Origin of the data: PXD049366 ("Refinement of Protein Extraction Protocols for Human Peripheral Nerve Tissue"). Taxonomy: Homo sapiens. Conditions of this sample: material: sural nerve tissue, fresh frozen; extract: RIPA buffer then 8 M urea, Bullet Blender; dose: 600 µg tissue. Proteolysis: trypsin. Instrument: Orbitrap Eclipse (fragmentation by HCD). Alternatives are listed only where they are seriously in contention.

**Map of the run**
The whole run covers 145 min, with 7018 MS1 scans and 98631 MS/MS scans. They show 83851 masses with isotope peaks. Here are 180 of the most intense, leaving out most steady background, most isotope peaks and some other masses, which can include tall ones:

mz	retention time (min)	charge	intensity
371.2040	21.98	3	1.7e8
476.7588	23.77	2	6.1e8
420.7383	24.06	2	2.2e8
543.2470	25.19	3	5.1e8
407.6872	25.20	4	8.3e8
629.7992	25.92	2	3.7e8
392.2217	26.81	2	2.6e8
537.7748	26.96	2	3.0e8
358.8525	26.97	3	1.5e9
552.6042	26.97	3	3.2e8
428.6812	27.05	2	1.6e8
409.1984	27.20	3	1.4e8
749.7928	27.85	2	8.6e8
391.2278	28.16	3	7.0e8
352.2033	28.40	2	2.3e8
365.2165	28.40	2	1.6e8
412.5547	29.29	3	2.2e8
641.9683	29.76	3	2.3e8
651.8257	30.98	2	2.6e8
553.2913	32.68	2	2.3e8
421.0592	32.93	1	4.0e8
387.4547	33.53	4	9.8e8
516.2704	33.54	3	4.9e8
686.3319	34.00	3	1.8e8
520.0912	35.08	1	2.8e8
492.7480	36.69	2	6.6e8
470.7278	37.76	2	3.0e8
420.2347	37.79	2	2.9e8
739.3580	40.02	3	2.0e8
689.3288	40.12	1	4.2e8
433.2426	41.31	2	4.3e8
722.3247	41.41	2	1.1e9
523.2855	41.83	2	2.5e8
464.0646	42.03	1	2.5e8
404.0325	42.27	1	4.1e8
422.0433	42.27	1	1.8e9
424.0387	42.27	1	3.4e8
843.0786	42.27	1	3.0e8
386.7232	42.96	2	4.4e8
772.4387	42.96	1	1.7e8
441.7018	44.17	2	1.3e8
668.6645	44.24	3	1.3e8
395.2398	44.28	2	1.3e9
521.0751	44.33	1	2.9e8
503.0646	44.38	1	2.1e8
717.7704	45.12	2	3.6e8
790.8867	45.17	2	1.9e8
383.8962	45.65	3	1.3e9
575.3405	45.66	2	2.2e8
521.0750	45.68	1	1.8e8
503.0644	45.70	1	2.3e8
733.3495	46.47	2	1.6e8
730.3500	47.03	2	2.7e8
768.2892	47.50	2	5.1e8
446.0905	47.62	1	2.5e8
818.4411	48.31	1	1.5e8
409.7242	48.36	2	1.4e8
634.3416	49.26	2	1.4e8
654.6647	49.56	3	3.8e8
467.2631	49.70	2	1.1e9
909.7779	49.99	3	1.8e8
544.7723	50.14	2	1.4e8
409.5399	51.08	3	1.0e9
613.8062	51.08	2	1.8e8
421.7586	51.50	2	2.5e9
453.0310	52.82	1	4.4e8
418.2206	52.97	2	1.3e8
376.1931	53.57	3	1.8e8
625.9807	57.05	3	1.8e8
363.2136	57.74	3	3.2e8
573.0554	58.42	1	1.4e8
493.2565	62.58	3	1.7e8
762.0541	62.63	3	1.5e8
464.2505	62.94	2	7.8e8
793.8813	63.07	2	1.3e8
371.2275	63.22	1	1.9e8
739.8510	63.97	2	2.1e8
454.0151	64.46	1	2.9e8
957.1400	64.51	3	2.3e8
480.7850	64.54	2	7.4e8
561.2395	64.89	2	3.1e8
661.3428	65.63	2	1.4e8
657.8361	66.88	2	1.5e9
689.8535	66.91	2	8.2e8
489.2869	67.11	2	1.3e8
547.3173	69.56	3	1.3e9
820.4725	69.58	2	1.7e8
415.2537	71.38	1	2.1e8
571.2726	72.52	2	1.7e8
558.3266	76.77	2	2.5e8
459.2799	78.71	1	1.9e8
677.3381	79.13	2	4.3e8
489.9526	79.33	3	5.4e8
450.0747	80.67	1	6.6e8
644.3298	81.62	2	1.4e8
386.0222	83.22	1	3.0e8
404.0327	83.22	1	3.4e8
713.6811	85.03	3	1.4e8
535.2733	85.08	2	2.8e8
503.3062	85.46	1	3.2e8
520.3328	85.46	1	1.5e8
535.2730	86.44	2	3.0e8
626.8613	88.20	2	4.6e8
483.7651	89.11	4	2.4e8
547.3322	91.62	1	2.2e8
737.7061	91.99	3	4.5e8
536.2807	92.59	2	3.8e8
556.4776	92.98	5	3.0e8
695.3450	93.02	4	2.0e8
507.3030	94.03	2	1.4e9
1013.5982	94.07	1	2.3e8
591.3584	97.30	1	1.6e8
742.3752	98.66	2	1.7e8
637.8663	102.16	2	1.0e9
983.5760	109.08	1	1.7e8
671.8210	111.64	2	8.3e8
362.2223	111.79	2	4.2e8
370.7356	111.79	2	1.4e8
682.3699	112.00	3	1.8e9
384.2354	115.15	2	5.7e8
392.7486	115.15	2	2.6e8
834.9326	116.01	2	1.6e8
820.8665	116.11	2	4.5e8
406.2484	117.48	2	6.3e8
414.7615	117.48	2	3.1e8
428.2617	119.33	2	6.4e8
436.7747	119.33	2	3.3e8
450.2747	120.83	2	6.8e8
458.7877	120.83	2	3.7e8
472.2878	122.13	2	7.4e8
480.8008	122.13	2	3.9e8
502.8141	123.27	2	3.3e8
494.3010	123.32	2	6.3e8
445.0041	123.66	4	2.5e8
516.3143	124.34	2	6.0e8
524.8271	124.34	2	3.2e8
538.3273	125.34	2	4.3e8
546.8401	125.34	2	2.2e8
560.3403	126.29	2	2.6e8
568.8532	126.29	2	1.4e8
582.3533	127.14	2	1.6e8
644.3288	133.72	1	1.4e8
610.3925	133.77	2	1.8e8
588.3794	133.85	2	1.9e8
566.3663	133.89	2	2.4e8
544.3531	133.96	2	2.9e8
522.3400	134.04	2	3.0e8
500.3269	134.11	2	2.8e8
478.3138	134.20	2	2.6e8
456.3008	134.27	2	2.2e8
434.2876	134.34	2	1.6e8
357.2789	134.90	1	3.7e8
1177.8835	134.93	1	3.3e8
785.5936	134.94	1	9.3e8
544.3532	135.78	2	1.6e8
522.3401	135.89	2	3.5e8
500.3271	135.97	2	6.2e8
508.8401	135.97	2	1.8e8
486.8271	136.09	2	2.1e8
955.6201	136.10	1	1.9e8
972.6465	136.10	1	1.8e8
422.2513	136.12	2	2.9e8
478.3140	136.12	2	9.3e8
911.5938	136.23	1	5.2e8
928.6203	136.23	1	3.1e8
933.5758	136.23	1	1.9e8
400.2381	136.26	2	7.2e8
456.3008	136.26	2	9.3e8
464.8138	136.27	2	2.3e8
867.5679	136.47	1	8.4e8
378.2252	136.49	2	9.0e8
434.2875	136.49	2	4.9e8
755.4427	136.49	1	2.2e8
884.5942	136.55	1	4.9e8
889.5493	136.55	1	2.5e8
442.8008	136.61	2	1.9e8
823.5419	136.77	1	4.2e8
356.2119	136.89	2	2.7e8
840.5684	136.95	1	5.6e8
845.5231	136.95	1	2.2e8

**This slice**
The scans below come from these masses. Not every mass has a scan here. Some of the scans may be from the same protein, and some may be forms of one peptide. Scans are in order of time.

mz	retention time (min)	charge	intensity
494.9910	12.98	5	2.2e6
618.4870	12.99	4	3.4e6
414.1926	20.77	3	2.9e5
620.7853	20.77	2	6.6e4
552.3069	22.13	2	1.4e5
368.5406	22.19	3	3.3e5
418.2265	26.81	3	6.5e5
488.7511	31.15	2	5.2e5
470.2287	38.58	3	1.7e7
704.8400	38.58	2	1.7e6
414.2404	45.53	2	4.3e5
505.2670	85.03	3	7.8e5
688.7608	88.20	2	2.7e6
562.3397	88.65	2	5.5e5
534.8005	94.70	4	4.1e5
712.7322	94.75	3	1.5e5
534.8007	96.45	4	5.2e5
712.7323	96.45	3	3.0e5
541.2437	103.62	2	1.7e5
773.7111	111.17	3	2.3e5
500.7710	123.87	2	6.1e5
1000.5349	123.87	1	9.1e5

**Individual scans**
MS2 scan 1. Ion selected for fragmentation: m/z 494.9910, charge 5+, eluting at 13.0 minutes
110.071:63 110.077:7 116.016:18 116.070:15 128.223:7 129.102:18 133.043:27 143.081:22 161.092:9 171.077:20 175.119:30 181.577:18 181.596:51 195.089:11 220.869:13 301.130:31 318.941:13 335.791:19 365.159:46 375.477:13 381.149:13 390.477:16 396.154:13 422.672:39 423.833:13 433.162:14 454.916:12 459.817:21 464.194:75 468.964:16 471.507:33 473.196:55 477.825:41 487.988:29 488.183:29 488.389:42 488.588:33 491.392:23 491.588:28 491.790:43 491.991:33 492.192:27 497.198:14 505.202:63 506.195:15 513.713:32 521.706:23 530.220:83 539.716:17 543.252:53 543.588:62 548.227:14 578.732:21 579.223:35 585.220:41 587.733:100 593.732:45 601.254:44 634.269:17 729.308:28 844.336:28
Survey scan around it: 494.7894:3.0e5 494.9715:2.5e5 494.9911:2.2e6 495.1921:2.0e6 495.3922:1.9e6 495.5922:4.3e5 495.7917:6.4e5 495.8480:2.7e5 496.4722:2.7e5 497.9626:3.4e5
Assignments: 175.119 is y1 +R; 464.194 is y3 +C(cam)E; 601.254 is y4 +H; 301.130 is y4^2; 729.308 is y6 +GA; 365.159 is y6^2; 844.336 is y7 +D; 422.672 is y7^2; 473.196 is y8^2 +T; 530.220 is y9^2 +N; 587.733 is y10^2 +D; 488.183 is y12^3 +C(cam)Q; 634.269 is b7; 505.202 is b10^2 +C(cam)TN; 585.220 is b11^2 +C(cam); 390.477 is b11^3; 433.162 is b12^3 +Q; 471.507 is b13^3 +D; 521.706 is y9-17^2; 578.732 is y10-18^2; 579.223 is y10-17^2; 171.077 is b2-18; 161.092 is a2; 491.392 is precursor-18^5; 491.588 is precursor-17^5; 195.089 is int GH; 381.149 is int DGAH; 110.071 is Imm-H; 133.043 is Imm-C(cam); 491.790 is precursor-17^5 M+1; 491.991 is precursor-17^5 M+2; 492.192 is precursor-17^5 M+3
First choice: STGHGGHC(cam)TNC(cam)QDNTDGAHC(cam)ER (almost certain, 99%)
From: Laminin subunit gamma-1 (LAMC1, P11047)

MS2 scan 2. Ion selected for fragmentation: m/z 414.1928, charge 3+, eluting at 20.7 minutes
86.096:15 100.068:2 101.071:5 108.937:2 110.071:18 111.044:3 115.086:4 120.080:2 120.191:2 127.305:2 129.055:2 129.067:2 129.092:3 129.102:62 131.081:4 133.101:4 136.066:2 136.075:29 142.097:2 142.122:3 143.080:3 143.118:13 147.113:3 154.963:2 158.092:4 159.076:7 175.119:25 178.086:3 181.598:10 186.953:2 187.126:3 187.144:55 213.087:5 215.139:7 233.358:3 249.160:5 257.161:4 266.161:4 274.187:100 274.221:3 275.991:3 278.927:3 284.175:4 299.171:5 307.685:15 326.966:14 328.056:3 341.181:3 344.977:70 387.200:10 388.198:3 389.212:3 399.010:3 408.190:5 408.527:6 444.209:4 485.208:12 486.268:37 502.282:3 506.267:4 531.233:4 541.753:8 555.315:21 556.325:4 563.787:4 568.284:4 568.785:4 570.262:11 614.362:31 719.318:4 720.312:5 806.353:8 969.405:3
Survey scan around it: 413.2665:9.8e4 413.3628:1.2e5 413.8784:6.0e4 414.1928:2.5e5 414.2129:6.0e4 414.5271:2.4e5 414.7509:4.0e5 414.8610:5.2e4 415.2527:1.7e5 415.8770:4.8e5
Assignments: 147.113 is y1 +K; 284.175 is y2 +H; 444.209 is y3 +C(cam); 531.233 is y4 +S; 719.318 is y6 +ST; 806.353 is y7 +S; 969.405 is y8 +Y; 485.208 is y8^2; 541.753 is y9^2 +I; 570.262 is y10^2 +G; 159.076 is b2 +TG; 129.102 is y1-18; 266.161 is y2-18; 131.081 is a2; 408.190 is precursor-18^3; 86.096 is Imm-L/I; 110.071 is Imm-H; 136.075 is Imm-Y; 408.527 is precursor-18^3 M+1
First choice: TGIYSSTSC(cam)HK (almost certain, 99%)
From: Pro-cathepsin H (CTSH, P09668)

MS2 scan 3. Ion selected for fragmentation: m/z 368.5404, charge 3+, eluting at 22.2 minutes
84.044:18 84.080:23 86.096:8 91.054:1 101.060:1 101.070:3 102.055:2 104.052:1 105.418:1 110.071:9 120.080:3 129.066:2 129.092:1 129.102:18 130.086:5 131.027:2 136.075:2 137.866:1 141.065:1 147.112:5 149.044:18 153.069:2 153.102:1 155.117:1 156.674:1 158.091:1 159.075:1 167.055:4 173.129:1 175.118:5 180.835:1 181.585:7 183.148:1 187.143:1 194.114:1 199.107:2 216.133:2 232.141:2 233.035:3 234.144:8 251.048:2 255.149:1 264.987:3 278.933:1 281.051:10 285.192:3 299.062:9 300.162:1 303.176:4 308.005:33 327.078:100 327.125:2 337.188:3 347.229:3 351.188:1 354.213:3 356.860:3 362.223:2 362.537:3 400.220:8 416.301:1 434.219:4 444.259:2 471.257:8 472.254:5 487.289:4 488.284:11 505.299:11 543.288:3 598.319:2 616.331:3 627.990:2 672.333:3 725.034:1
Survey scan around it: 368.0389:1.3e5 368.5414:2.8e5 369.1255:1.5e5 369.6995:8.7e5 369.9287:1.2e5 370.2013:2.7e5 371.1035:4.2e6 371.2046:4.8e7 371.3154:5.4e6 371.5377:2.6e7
Assignments: 147.112 is y1 +K; 234.144 is y2 +S; 347.229 is y3 +L; 505.299 is y5 +GT; 285.192 is b3 +KGV; 400.220 is b4 +D; 471.257 is b5 +A; 300.162 is b6^2 +Q; 129.102 is y1-18; 130.086 is y1-17; 216.133 is y2-18; 487.289 is y5-18; 616.331 is y6-17; 362.537 is precursor-18^3; 84.044 is Imm-Q-17; 84.080 is Imm-K-17; 86.096 is Imm-L/I; 101.070 is Imm-Q
First choice: KGVDAQGTLSK (almost certain, 99%)
From: Myelin basic protein (MBP, P02686)

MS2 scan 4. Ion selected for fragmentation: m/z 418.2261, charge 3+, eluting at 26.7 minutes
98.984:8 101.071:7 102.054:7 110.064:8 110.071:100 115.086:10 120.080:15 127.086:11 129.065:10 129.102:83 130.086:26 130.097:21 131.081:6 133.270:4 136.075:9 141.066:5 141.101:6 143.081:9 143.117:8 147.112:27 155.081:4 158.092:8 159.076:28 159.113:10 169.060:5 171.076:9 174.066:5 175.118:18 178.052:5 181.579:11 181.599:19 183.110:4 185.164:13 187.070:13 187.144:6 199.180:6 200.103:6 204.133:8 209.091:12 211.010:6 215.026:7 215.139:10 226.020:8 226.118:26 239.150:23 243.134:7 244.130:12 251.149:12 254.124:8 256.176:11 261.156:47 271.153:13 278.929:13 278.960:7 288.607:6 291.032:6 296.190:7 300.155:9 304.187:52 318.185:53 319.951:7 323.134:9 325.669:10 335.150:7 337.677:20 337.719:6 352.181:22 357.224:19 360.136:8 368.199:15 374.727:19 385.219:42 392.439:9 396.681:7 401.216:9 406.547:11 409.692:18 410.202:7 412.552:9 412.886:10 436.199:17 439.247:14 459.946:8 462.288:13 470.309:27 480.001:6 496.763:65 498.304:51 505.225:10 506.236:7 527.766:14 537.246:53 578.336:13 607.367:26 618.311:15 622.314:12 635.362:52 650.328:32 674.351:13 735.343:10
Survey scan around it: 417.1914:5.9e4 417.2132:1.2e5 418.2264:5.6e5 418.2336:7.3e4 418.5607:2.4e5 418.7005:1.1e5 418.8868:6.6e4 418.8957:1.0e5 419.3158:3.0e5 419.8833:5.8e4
Assignments: 147.112 is y1 +K; 261.156 is y2 +N; 131.081 is y2^2; 505.225 is y4 +EN(deam); 618.311 is y5 +L; 256.176 is b2 +VR; 385.219 is b3 +E; 498.304 is b4 +I; 635.362 is b5 +H; 318.185 is b5^2; 374.727 is b6^2 +L; 439.247 is b7^2 +E; 496.763 is b8^2 +N(deam); 129.102 is y1-18; 130.086 is y1-17; 244.130 is y2-17; 239.150 is b2-17; 120.080 is b2-17^2; 357.224 is a3; 470.309 is a4; 607.367 is a5; 412.552 is precursor-17^3; 102.054 is Imm-E; 110.071 is Imm-H; 412.886 is precursor-17^3 M+1
First choice: VREIHLEN(deam)NK (almost certain, 99%)
From: Asporin (ASPN, Q9BXN1)

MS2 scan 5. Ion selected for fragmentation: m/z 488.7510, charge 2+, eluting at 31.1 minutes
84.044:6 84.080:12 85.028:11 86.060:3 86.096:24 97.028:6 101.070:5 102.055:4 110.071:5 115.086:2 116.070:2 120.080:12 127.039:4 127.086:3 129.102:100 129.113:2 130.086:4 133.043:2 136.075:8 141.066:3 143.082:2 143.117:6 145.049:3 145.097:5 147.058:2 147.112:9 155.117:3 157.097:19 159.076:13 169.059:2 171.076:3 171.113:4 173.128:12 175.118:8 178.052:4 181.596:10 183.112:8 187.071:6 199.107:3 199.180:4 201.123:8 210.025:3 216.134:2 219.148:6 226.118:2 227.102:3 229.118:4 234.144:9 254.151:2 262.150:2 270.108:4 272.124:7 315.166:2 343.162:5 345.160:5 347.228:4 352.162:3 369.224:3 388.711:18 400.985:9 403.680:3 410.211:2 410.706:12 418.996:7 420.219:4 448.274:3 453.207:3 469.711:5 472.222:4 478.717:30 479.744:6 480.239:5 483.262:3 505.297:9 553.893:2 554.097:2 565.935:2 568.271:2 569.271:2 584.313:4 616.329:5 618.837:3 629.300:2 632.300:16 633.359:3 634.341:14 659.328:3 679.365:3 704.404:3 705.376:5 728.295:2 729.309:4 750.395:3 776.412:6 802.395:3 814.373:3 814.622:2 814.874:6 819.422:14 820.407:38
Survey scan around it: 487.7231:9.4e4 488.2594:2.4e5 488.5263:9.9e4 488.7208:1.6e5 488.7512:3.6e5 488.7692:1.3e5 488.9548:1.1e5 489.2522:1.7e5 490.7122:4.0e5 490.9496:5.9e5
Against scan 3, the neutral mass is about 127.11 Da lighter. The peaks in common include that scan's y1, y2, y3 and y5.
Assignments: 147.112 is y1 +K; 234.144 is y2 +S; 347.228 is y3 +L; 448.274 is y4 +T; 505.297 is y5 +G; 634.341 is y6 +Q(deam); 705.376 is y7 +A; 820.407 is y8 +D; 410.706 is y8^2; 157.097 is b2 +GV; 272.124 is b3 +D; 343.162 is b4 +A; 130.086 is y1-17; 216.134 is y2-18; 616.329 is y6-18; 802.395 is y8-18; 129.102 is a2; 315.166 is a4; 479.744 is precursor-18^2; 480.239 is precursor-17^2; 141.066 is int GT-18; 159.076 is int GT; 173.128 is int LS-28; 183.112 is int LS-18; 187.071 is int DA; 201.123 is int LS; 84.080 is Imm-K-17; 86.096 is Imm-L/I
First choice: GVDAQ(deam)GTLSK (almost certain, 99%)
From: Myelin basic protein (MBP, P02686)

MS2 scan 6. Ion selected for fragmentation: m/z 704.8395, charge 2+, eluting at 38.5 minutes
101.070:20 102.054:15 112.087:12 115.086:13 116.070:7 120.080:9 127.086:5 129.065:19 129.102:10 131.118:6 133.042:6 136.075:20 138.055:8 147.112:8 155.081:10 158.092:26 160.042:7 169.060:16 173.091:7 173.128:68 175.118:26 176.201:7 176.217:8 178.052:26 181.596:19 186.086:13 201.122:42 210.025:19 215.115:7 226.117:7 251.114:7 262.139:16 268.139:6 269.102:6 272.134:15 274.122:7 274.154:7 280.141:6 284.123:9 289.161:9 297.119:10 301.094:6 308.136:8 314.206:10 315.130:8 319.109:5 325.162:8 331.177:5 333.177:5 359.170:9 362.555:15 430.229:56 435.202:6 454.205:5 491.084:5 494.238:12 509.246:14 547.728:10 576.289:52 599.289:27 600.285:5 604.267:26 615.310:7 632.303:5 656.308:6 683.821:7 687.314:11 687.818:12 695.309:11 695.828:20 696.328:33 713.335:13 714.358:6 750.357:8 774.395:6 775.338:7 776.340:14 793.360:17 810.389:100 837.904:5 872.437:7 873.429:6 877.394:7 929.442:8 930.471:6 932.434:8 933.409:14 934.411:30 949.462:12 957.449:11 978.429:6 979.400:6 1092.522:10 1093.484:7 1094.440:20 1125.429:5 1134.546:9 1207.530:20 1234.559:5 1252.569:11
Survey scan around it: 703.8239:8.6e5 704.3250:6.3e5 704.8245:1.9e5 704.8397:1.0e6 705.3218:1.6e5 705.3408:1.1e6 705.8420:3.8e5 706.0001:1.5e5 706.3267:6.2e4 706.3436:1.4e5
Assignments: 175.118 is y1 +R; 289.161 is y3 +GG; 509.246 is y5 +GY; 656.308 is y6 +F; 713.335 is y7 +G; 810.389 is y8 +P; 576.289 is y11^2 +GQR; 129.065 is b2 +GA; 315.130 is b4 +EG; 599.289 is b6 +QR; 957.449 is b10; 1234.559 is b13 +YGG; 158.092 is y1-17; 215.115 is y2-17; 272.134 is y3-17; 435.202 is y4-17; 793.360 is y8-17; 949.462 is y9-17; 1134.546 is y11-17; 297.119 is b4-18; 101.070 is a2; 695.828 is precursor-18^2; 696.328 is precursor-17^2; 359.170 is int PGFG; 102.054 is Imm-E; 112.087 is Imm-R-17; 120.080 is Imm-F; 136.075 is Imm-Y
First choice: GAEGQRPGFGYGGR (almost certain, 99%)
From: Myelin basic protein (MBP, P02686)

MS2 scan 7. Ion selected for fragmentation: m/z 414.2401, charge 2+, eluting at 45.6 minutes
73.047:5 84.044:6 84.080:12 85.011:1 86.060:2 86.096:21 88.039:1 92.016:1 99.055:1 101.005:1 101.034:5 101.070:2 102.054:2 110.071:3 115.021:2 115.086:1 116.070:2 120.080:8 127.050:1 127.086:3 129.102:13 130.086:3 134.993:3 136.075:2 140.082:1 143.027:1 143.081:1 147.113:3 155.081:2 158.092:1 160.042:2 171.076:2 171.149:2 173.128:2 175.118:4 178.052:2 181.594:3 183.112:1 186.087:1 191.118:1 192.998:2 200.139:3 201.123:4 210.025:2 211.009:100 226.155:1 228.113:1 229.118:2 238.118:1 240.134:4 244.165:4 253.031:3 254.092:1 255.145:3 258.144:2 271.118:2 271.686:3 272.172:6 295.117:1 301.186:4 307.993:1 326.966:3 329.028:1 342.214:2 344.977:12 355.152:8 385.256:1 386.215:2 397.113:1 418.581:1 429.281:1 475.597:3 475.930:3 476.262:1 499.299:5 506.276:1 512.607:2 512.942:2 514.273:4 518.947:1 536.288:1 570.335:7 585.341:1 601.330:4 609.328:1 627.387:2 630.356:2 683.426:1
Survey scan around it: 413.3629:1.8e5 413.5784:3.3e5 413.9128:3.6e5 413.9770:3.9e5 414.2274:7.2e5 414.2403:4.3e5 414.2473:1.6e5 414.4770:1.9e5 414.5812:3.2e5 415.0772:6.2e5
Assignments: 175.118 is y1 +R; 272.172 is y2 +P; 385.256 is y3 +I; 499.299 is y4 +N; 570.335 is y5 +A; 683.426 is y6 +L; 342.214 is y6^2; 258.144 is b3 +GSL; 158.092 is y1-17; 255.145 is y2-17; 127.050 is b2-18; 240.134 is b3-18; 86.096 is Imm-L/I
First choice: GSLANIPR (highly likely, 90%)
From: Asporin (ASPN, Q9BXN1)

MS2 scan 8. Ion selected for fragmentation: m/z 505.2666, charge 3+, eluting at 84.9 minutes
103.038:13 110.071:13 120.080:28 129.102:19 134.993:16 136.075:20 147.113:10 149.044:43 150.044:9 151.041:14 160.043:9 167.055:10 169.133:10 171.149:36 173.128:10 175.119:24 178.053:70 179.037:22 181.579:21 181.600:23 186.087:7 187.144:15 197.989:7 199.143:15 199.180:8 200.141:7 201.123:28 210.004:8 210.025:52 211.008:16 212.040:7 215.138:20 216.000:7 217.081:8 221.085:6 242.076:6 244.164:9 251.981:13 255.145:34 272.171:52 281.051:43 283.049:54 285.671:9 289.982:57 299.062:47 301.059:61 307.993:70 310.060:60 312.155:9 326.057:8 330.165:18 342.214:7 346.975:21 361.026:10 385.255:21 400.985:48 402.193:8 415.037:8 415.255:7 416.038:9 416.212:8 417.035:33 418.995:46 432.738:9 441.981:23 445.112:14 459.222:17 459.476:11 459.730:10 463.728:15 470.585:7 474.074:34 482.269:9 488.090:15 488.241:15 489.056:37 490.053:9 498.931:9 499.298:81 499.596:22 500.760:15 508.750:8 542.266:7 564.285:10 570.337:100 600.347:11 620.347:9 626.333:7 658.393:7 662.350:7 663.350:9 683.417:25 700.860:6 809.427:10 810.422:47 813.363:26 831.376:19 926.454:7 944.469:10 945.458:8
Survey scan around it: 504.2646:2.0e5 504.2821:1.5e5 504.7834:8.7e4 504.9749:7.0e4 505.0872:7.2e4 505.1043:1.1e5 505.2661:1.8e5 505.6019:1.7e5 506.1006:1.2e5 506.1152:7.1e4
Relative to scan 7, the neutral mass is about 686.31 Da heavier. The peaks in common include scan 7's y1, y2, y3, y4, y5, y6 and y6^2.
Assignments: 175.119 is y1 +R; 272.171 is y2 +P; 385.255 is y3 +I; 499.298 is y4 +N; 570.337 is y5 +A; 285.671 is y5^2; 683.417 is y6 +L; 342.214 is y6^2; 700.860 is y13^2; 215.138 is b2 +IT; 330.165 is b3 +D; 831.376 is b8; 255.145 is y2-17; 482.269 is y4-17; 312.155 is b3-18; 813.363 is b8-18; 926.454 is b9-18; 187.144 is a2; 499.596 is precursor-17^3
First choice: ITDIEN(deam)GSLANIPR (highly likely, 90%)
From: Asporin (ASPN, Q9BXN1)

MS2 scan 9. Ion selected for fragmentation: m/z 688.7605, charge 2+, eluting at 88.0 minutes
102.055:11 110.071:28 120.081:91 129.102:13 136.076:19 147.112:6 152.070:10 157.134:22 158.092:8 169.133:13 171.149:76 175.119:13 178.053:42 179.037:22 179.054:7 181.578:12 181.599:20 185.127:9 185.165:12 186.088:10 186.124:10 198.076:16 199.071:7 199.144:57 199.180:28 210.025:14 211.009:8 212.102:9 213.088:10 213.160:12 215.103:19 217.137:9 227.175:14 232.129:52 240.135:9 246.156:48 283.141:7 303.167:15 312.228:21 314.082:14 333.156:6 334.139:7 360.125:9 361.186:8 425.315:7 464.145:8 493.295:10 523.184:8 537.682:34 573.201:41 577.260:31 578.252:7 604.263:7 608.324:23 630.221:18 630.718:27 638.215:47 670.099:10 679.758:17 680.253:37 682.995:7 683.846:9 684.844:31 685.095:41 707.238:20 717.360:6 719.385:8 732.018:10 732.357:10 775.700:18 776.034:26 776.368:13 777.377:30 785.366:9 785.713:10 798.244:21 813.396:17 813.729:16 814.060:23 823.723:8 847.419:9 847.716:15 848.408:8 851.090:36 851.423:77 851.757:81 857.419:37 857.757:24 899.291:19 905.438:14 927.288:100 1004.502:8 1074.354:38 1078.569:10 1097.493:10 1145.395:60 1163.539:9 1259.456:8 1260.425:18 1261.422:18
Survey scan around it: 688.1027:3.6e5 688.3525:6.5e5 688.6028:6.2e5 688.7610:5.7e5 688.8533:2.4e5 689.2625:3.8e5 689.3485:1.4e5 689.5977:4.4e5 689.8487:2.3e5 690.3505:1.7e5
Assignments: 232.129 is y2 +NV; 303.167 is y3 +A; 360.125 is b3 +M(ox)T(-h2o)E; 523.184 is b4 +Y; 638.215 is b5 +D; 798.244 is b6 +C(cam); 927.288 is b7 +E; 1074.354 is b8 +F; 1145.395 is b9 +A; 215.103 is y2-17; 899.291 is a7; 679.758 is precursor-18^2; 680.253 is precursor-17^2; 333.156 is int FAN; 102.055 is Imm-E; 120.081 is Imm-F; 136.076 is Imm-Y
First choice: M(ox)T(-h2o)EYDC(cam)EFANV (less likely, 30%); or M(ox)TEYD(-h2o)C(cam)EFANV (less likely, 30%); or M(ox)TE(-h2o)YDC(cam)EFANV (less likely, 25%)
Too few site-determining ions to place the modification firmly.
From: Dermatopontin (DPT, Q07507)

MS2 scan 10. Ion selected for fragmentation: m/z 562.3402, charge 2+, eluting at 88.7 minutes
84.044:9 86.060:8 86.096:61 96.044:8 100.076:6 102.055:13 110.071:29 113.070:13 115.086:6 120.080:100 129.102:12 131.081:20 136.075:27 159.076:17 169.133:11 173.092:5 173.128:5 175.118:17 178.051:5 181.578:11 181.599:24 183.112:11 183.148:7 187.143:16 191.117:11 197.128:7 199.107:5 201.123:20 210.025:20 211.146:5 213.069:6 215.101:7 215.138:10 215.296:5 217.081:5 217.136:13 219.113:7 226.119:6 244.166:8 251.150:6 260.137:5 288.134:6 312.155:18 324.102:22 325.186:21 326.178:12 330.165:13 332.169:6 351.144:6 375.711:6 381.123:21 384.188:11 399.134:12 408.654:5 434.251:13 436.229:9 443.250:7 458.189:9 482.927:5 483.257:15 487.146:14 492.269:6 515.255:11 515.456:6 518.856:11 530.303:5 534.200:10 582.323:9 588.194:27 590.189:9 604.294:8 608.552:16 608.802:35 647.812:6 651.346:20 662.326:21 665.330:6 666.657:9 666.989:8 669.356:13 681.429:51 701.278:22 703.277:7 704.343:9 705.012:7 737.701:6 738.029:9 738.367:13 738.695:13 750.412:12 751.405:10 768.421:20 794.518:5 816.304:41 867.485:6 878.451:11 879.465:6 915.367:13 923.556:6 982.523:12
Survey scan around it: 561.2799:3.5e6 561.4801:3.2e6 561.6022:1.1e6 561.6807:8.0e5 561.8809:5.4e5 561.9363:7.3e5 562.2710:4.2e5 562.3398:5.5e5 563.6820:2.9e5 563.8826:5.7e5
Assignments: 244.166 is y2 +PK; 681.429 is y6; 794.518 is y7 +I; 923.556 is y8 +E; 201.123 is b2 +LS; 330.165 is b3 +E; 443.250 is b4 +I; 129.102 is y1-18; 183.112 is b2-18; 312.155 is b3-18; 173.128 is a2; 84.044 is Imm-E-18; 86.096 is Imm-L/I; 102.055 is Imm-E
First choice: LSEIPLNLPK (about even, 50%); or anything else (about even, 50%)
From: Asporin (ASPN, Q9BXN1), if the peptide is right

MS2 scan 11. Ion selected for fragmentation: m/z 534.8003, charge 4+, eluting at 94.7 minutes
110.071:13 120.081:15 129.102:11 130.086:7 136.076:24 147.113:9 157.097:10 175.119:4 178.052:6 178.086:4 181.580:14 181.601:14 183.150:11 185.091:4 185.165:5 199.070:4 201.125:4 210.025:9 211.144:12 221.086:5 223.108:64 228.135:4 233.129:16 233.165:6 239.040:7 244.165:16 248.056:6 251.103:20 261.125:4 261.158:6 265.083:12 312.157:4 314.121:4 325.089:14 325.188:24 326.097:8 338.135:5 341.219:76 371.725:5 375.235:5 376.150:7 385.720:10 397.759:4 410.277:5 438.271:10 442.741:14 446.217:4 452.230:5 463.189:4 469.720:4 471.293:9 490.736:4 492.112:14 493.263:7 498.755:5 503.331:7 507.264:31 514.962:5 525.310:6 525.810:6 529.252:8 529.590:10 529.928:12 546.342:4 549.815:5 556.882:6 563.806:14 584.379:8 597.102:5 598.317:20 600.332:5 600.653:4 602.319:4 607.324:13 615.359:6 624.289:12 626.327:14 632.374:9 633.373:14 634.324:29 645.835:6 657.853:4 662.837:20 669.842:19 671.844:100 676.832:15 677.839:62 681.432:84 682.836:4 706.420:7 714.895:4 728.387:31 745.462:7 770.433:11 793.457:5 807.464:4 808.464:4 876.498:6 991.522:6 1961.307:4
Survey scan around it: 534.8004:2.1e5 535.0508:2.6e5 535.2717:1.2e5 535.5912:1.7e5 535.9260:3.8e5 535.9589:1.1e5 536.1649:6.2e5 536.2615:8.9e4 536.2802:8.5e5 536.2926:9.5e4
Assignments: 147.113 is y1 +K; 244.165 is y2 +P; 471.293 is y4 +NL; 584.379 is y5 +L; 681.432 is y6 +P; 341.219 is y6^2; 397.759 is y7^2 +I; 546.342 is b4; 633.373 is b5 +S; 770.433 is b6 +H; 385.720 is b6^2; 442.741 is b7^2 +N; 507.264 is b8^2 +Q(deam); 563.806 is b9^2 +L; 607.324 is b10^2 +S; 671.844 is b11^2 +E; 728.387 is b12^2 +I; 129.102 is y1-18; 130.086 is y1-17; 615.359 is b5-18; 498.755 is b8-17^2; 598.317 is b10-18^2; 662.837 is b11-18^2; 183.150 is int IP-28; 201.125 is int LS; 211.144 is int IP; 228.135 is int LN; 325.188 is int PLN; 438.271 is int IPLN; 452.230 is int LSHN; 110.071 is Imm-H; 136.076 is Imm-Y
First choice: RLYLSHNQ(deam)LSEIPLNLPK (highly likely, 90%); or RLYLSHN(deam)QLSEIPLNLPK (less likely, 10%)
Too few site-determining ions to place the modification firmly.
From: Asporin (ASPN, Q9BXN1)

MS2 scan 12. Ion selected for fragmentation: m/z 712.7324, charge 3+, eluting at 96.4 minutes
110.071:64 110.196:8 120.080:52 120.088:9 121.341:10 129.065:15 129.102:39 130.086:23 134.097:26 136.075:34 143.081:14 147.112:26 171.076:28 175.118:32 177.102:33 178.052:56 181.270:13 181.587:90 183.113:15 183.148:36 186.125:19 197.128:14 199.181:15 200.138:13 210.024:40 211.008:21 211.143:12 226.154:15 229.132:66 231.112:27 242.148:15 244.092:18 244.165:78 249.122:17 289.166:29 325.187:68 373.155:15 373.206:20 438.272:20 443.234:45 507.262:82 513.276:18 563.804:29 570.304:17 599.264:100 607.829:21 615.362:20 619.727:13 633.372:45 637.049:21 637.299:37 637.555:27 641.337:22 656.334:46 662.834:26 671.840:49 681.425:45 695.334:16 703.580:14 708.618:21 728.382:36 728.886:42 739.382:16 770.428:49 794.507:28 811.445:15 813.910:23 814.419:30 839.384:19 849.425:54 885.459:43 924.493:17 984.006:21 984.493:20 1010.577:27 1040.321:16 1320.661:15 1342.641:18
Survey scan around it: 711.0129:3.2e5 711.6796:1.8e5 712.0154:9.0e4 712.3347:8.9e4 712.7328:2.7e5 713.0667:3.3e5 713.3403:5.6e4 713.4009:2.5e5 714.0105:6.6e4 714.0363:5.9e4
Same neutral mass as scan 11, in a different charge state, but 2 min later. A modification may sit on another residue here, which would move the fragments between the two sites. Recurring here: scan 11's b6, b8^2, b9^2, b11^2, b12^2, y1, y2 and y6.
Assignments: 147.112 is y1 +K; 244.165 is y2 +P; 681.425 is y6; 794.507 is y7 +I; 1010.577 is y9 +SE; 633.372 is b5; 770.428 is b6 +H; 885.459 is b7 +N(deam); 443.234 is b7^2; 507.262 is b8^2 +Q; 563.804 is b9^2 +L; 671.840 is b11^2 +SE; 728.382 is b12^2 +I; 129.102 is y1-18; 130.086 is y1-17; 226.154 is y2-18; 615.362 is b5-18; 662.834 is b11-18^2; 325.187 is int PLN; 438.272 is int IPLN; 110.071 is Imm-H; 136.075 is Imm-Y; 728.886 is b12^2 M+1
First choice: RLYLSHN(deam)QLSEIPLNLPK (almost certain, 99%)
From: Asporin (ASPN, Q9BXN1)

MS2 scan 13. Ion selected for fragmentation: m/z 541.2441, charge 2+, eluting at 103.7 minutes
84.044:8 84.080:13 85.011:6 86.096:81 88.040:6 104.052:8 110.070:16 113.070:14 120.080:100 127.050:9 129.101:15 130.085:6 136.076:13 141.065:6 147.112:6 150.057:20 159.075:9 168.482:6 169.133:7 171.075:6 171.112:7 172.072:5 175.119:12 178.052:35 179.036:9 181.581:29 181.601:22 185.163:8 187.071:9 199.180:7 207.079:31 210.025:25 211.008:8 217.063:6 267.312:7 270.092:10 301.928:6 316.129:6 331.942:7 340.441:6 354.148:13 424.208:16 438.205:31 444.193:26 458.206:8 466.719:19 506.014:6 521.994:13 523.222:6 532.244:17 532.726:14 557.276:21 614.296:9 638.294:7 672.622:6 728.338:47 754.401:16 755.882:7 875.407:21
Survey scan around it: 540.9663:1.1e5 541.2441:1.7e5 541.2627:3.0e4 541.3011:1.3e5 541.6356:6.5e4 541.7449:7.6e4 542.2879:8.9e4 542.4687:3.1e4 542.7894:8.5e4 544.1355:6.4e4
Assignments: 150.057 is y1 +M; 207.079 is y2 +G; 354.148 is y3 +F; 638.294 is y6 +LGN; 217.063 is b2 +M(ox)S(-h2o); 316.129 is b3 +V; 444.193 is b4 +Q; 557.276 is b5 +L; 614.296 is b6 +G; 728.338 is b7 +N; 875.407 is b8 +F; 532.244 is precursor-18^2; 532.726 is precursor-17^2; 171.112 is int LG; 172.072 is int GN; 84.044 is Imm-Q-17; 86.096 is Imm-L/I; 104.052 is Imm-M; 120.080 is Imm-F
First choice: M(ox)S(-h2o)VQLGNFGM (highly likely, 85%); or anything else (less likely, 15%)
From: Asporin (ASPN, Q9BXN1)

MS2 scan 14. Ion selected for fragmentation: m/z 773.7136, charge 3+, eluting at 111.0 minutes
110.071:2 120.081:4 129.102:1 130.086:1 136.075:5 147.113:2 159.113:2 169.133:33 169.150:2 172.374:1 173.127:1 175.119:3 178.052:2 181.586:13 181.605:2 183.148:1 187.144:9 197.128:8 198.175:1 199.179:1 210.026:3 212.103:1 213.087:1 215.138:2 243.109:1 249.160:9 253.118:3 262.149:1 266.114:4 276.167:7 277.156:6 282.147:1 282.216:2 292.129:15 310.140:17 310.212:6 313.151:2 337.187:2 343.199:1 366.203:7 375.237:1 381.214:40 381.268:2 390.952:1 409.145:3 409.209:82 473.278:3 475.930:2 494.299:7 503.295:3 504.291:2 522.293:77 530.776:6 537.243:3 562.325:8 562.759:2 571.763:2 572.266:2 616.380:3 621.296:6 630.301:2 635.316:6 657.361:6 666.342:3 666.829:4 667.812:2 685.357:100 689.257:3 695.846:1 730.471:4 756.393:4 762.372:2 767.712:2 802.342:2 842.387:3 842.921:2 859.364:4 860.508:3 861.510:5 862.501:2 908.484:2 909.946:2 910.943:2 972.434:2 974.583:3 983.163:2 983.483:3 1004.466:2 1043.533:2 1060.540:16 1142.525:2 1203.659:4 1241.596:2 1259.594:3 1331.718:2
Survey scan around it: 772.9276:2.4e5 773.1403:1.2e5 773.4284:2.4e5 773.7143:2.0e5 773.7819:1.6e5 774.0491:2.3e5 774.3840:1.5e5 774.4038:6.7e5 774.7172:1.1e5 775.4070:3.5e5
Assignments: 175.119 is y1 +R; 276.167 is y2 +T; 635.316 is y5 +PFD; 1060.540 is y9; 530.776 is y9^2; 689.257 is b6; 802.342 is b7 +L; 859.364 is b8 +G; 1259.594 is b12; 630.301 is b12^2; 842.921 is b16^2; 1142.525 is b11-18; 571.763 is b11-18^2; 1241.596 is b12-18; 621.296 is b12-18^2; 767.712 is precursor-18^3; 110.071 is Imm-H; 120.081 is Imm-F; 572.266 is b11-18^2 M+1
First choice: VVHC(triox)SDLGLTSVPTNIPFDTR (less likely, 35%); or anything else (more likely than not, 65%)
From: Asporin (ASPN, Q9BXN1), if the peptide is right

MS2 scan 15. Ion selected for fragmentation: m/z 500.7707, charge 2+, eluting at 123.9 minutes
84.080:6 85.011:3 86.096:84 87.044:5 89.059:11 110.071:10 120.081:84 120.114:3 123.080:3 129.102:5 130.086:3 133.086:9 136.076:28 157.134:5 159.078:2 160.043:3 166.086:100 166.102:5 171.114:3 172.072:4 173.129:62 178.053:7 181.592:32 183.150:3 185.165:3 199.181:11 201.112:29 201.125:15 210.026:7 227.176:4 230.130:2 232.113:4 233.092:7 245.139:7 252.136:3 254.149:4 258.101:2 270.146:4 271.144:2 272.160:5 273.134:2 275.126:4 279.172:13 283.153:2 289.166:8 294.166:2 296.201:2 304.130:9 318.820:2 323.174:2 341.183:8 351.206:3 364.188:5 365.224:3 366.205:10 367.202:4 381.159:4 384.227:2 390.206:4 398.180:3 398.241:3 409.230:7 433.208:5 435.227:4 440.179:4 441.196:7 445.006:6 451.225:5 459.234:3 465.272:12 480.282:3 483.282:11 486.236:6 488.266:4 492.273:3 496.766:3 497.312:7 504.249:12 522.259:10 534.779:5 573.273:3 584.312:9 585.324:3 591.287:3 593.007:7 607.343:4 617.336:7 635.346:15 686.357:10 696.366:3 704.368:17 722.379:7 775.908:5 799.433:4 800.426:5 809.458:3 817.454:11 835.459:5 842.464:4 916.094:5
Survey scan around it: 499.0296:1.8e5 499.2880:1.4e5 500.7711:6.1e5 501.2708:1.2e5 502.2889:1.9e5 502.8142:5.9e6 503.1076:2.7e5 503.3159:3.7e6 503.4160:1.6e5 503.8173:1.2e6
Assignments: 166.086 is y1 +F; 279.172 is y2 +L; 366.205 is y3 +S; 800.426 is y7; 201.125 is b2 +SL; 364.188 is b3 +Y; 451.225 is b4 +S; 522.259 is b5 +A; 635.346 is b6 +I; 722.379 is b7 +S; 835.459 is b8 +L; 433.208 is b4-18; 504.249 is b5-18; 617.336 is b6-18; 704.368 is b7-18; 817.454 is b8-18; 173.129 is a2; 159.078 is int SA; 254.149 is int SAI-18; 272.160 is int SAI; 435.227 is int LYSA; 86.096 is Imm-L/I; 120.081 is Imm-F; 136.076 is Imm-Y
First choice: SLYSAISLF (almost certain, 99%)
From: Asporin (ASPN, Q9BXN1)

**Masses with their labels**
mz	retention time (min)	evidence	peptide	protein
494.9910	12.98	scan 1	STGHGGHC(cam)TNC(cam)QDNTDGAHC(cam)ER	LAMC1
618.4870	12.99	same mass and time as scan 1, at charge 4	STGHGGHC(cam)TNC(cam)QDNTDGAHC(cam)ER	LAMC1
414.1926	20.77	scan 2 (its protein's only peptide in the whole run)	TGIYSSTSC(cam)HK	CTSH (rests on one peptide)
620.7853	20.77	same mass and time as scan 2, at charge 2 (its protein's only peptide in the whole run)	TGIYSSTSC(cam)HK	CTSH (rests on one peptide)
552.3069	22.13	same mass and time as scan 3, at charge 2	KGVDAQGTLSK	MBP
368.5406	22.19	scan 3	KGVDAQGTLSK	MBP
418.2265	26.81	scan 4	VREIHLEN(deam)NK	ASPN
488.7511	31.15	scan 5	GVDAQ(deam)GTLSK	MBP
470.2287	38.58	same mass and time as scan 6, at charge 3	GAEGQRPGFGYGGR	MBP
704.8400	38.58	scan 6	GAEGQRPGFGYGGR	MBP
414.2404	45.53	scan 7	GSLANIPR	ASPN
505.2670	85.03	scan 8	ITDIEN(deam)GSLANIPR	ASPN
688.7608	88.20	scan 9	M(ox)T(-h2o)EYDC(cam)EFANV (site uncertain)	DPT
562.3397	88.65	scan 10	LSEIPLNLPK (uncertain)	ASPN, if the peptide is right
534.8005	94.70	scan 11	RLYLSHNQ(deam)LSEIPLNLPK (site uncertain)	ASPN
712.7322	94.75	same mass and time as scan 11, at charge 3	RLYLSHNQ(deam)LSEIPLNLPK (site uncertain)	ASPN
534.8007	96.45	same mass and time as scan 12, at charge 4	RLYLSHN(deam)QLSEIPLNLPK	ASPN
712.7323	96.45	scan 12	RLYLSHN(deam)QLSEIPLNLPK	ASPN
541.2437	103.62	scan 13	M(ox)S(-h2o)VQLGNFGM	ASPN
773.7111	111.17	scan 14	VVHC(triox)SDLGLTSVPTNIPFDTR (only a guess)	ASPN, if the peptide is right
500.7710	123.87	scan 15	SLYSAISLF	ASPN
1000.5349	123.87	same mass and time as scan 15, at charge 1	SLYSAISLF	ASPN

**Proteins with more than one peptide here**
- Scans 3, 5 and 6: 3 peptides of Myelin basic protein (MBP, P02686). These scans cover residues 251-264 and 276-286 of its 304 residues.
- Scans 4, 7, 8, 11, 12, 13 and 15: 6 peptides of Asporin (ASPN, Q9BXN1). These scans cover residues 154-171, 277-300, 342-350 and 371-380 of its 380 residues. Scans 10 and 14 may belong here too.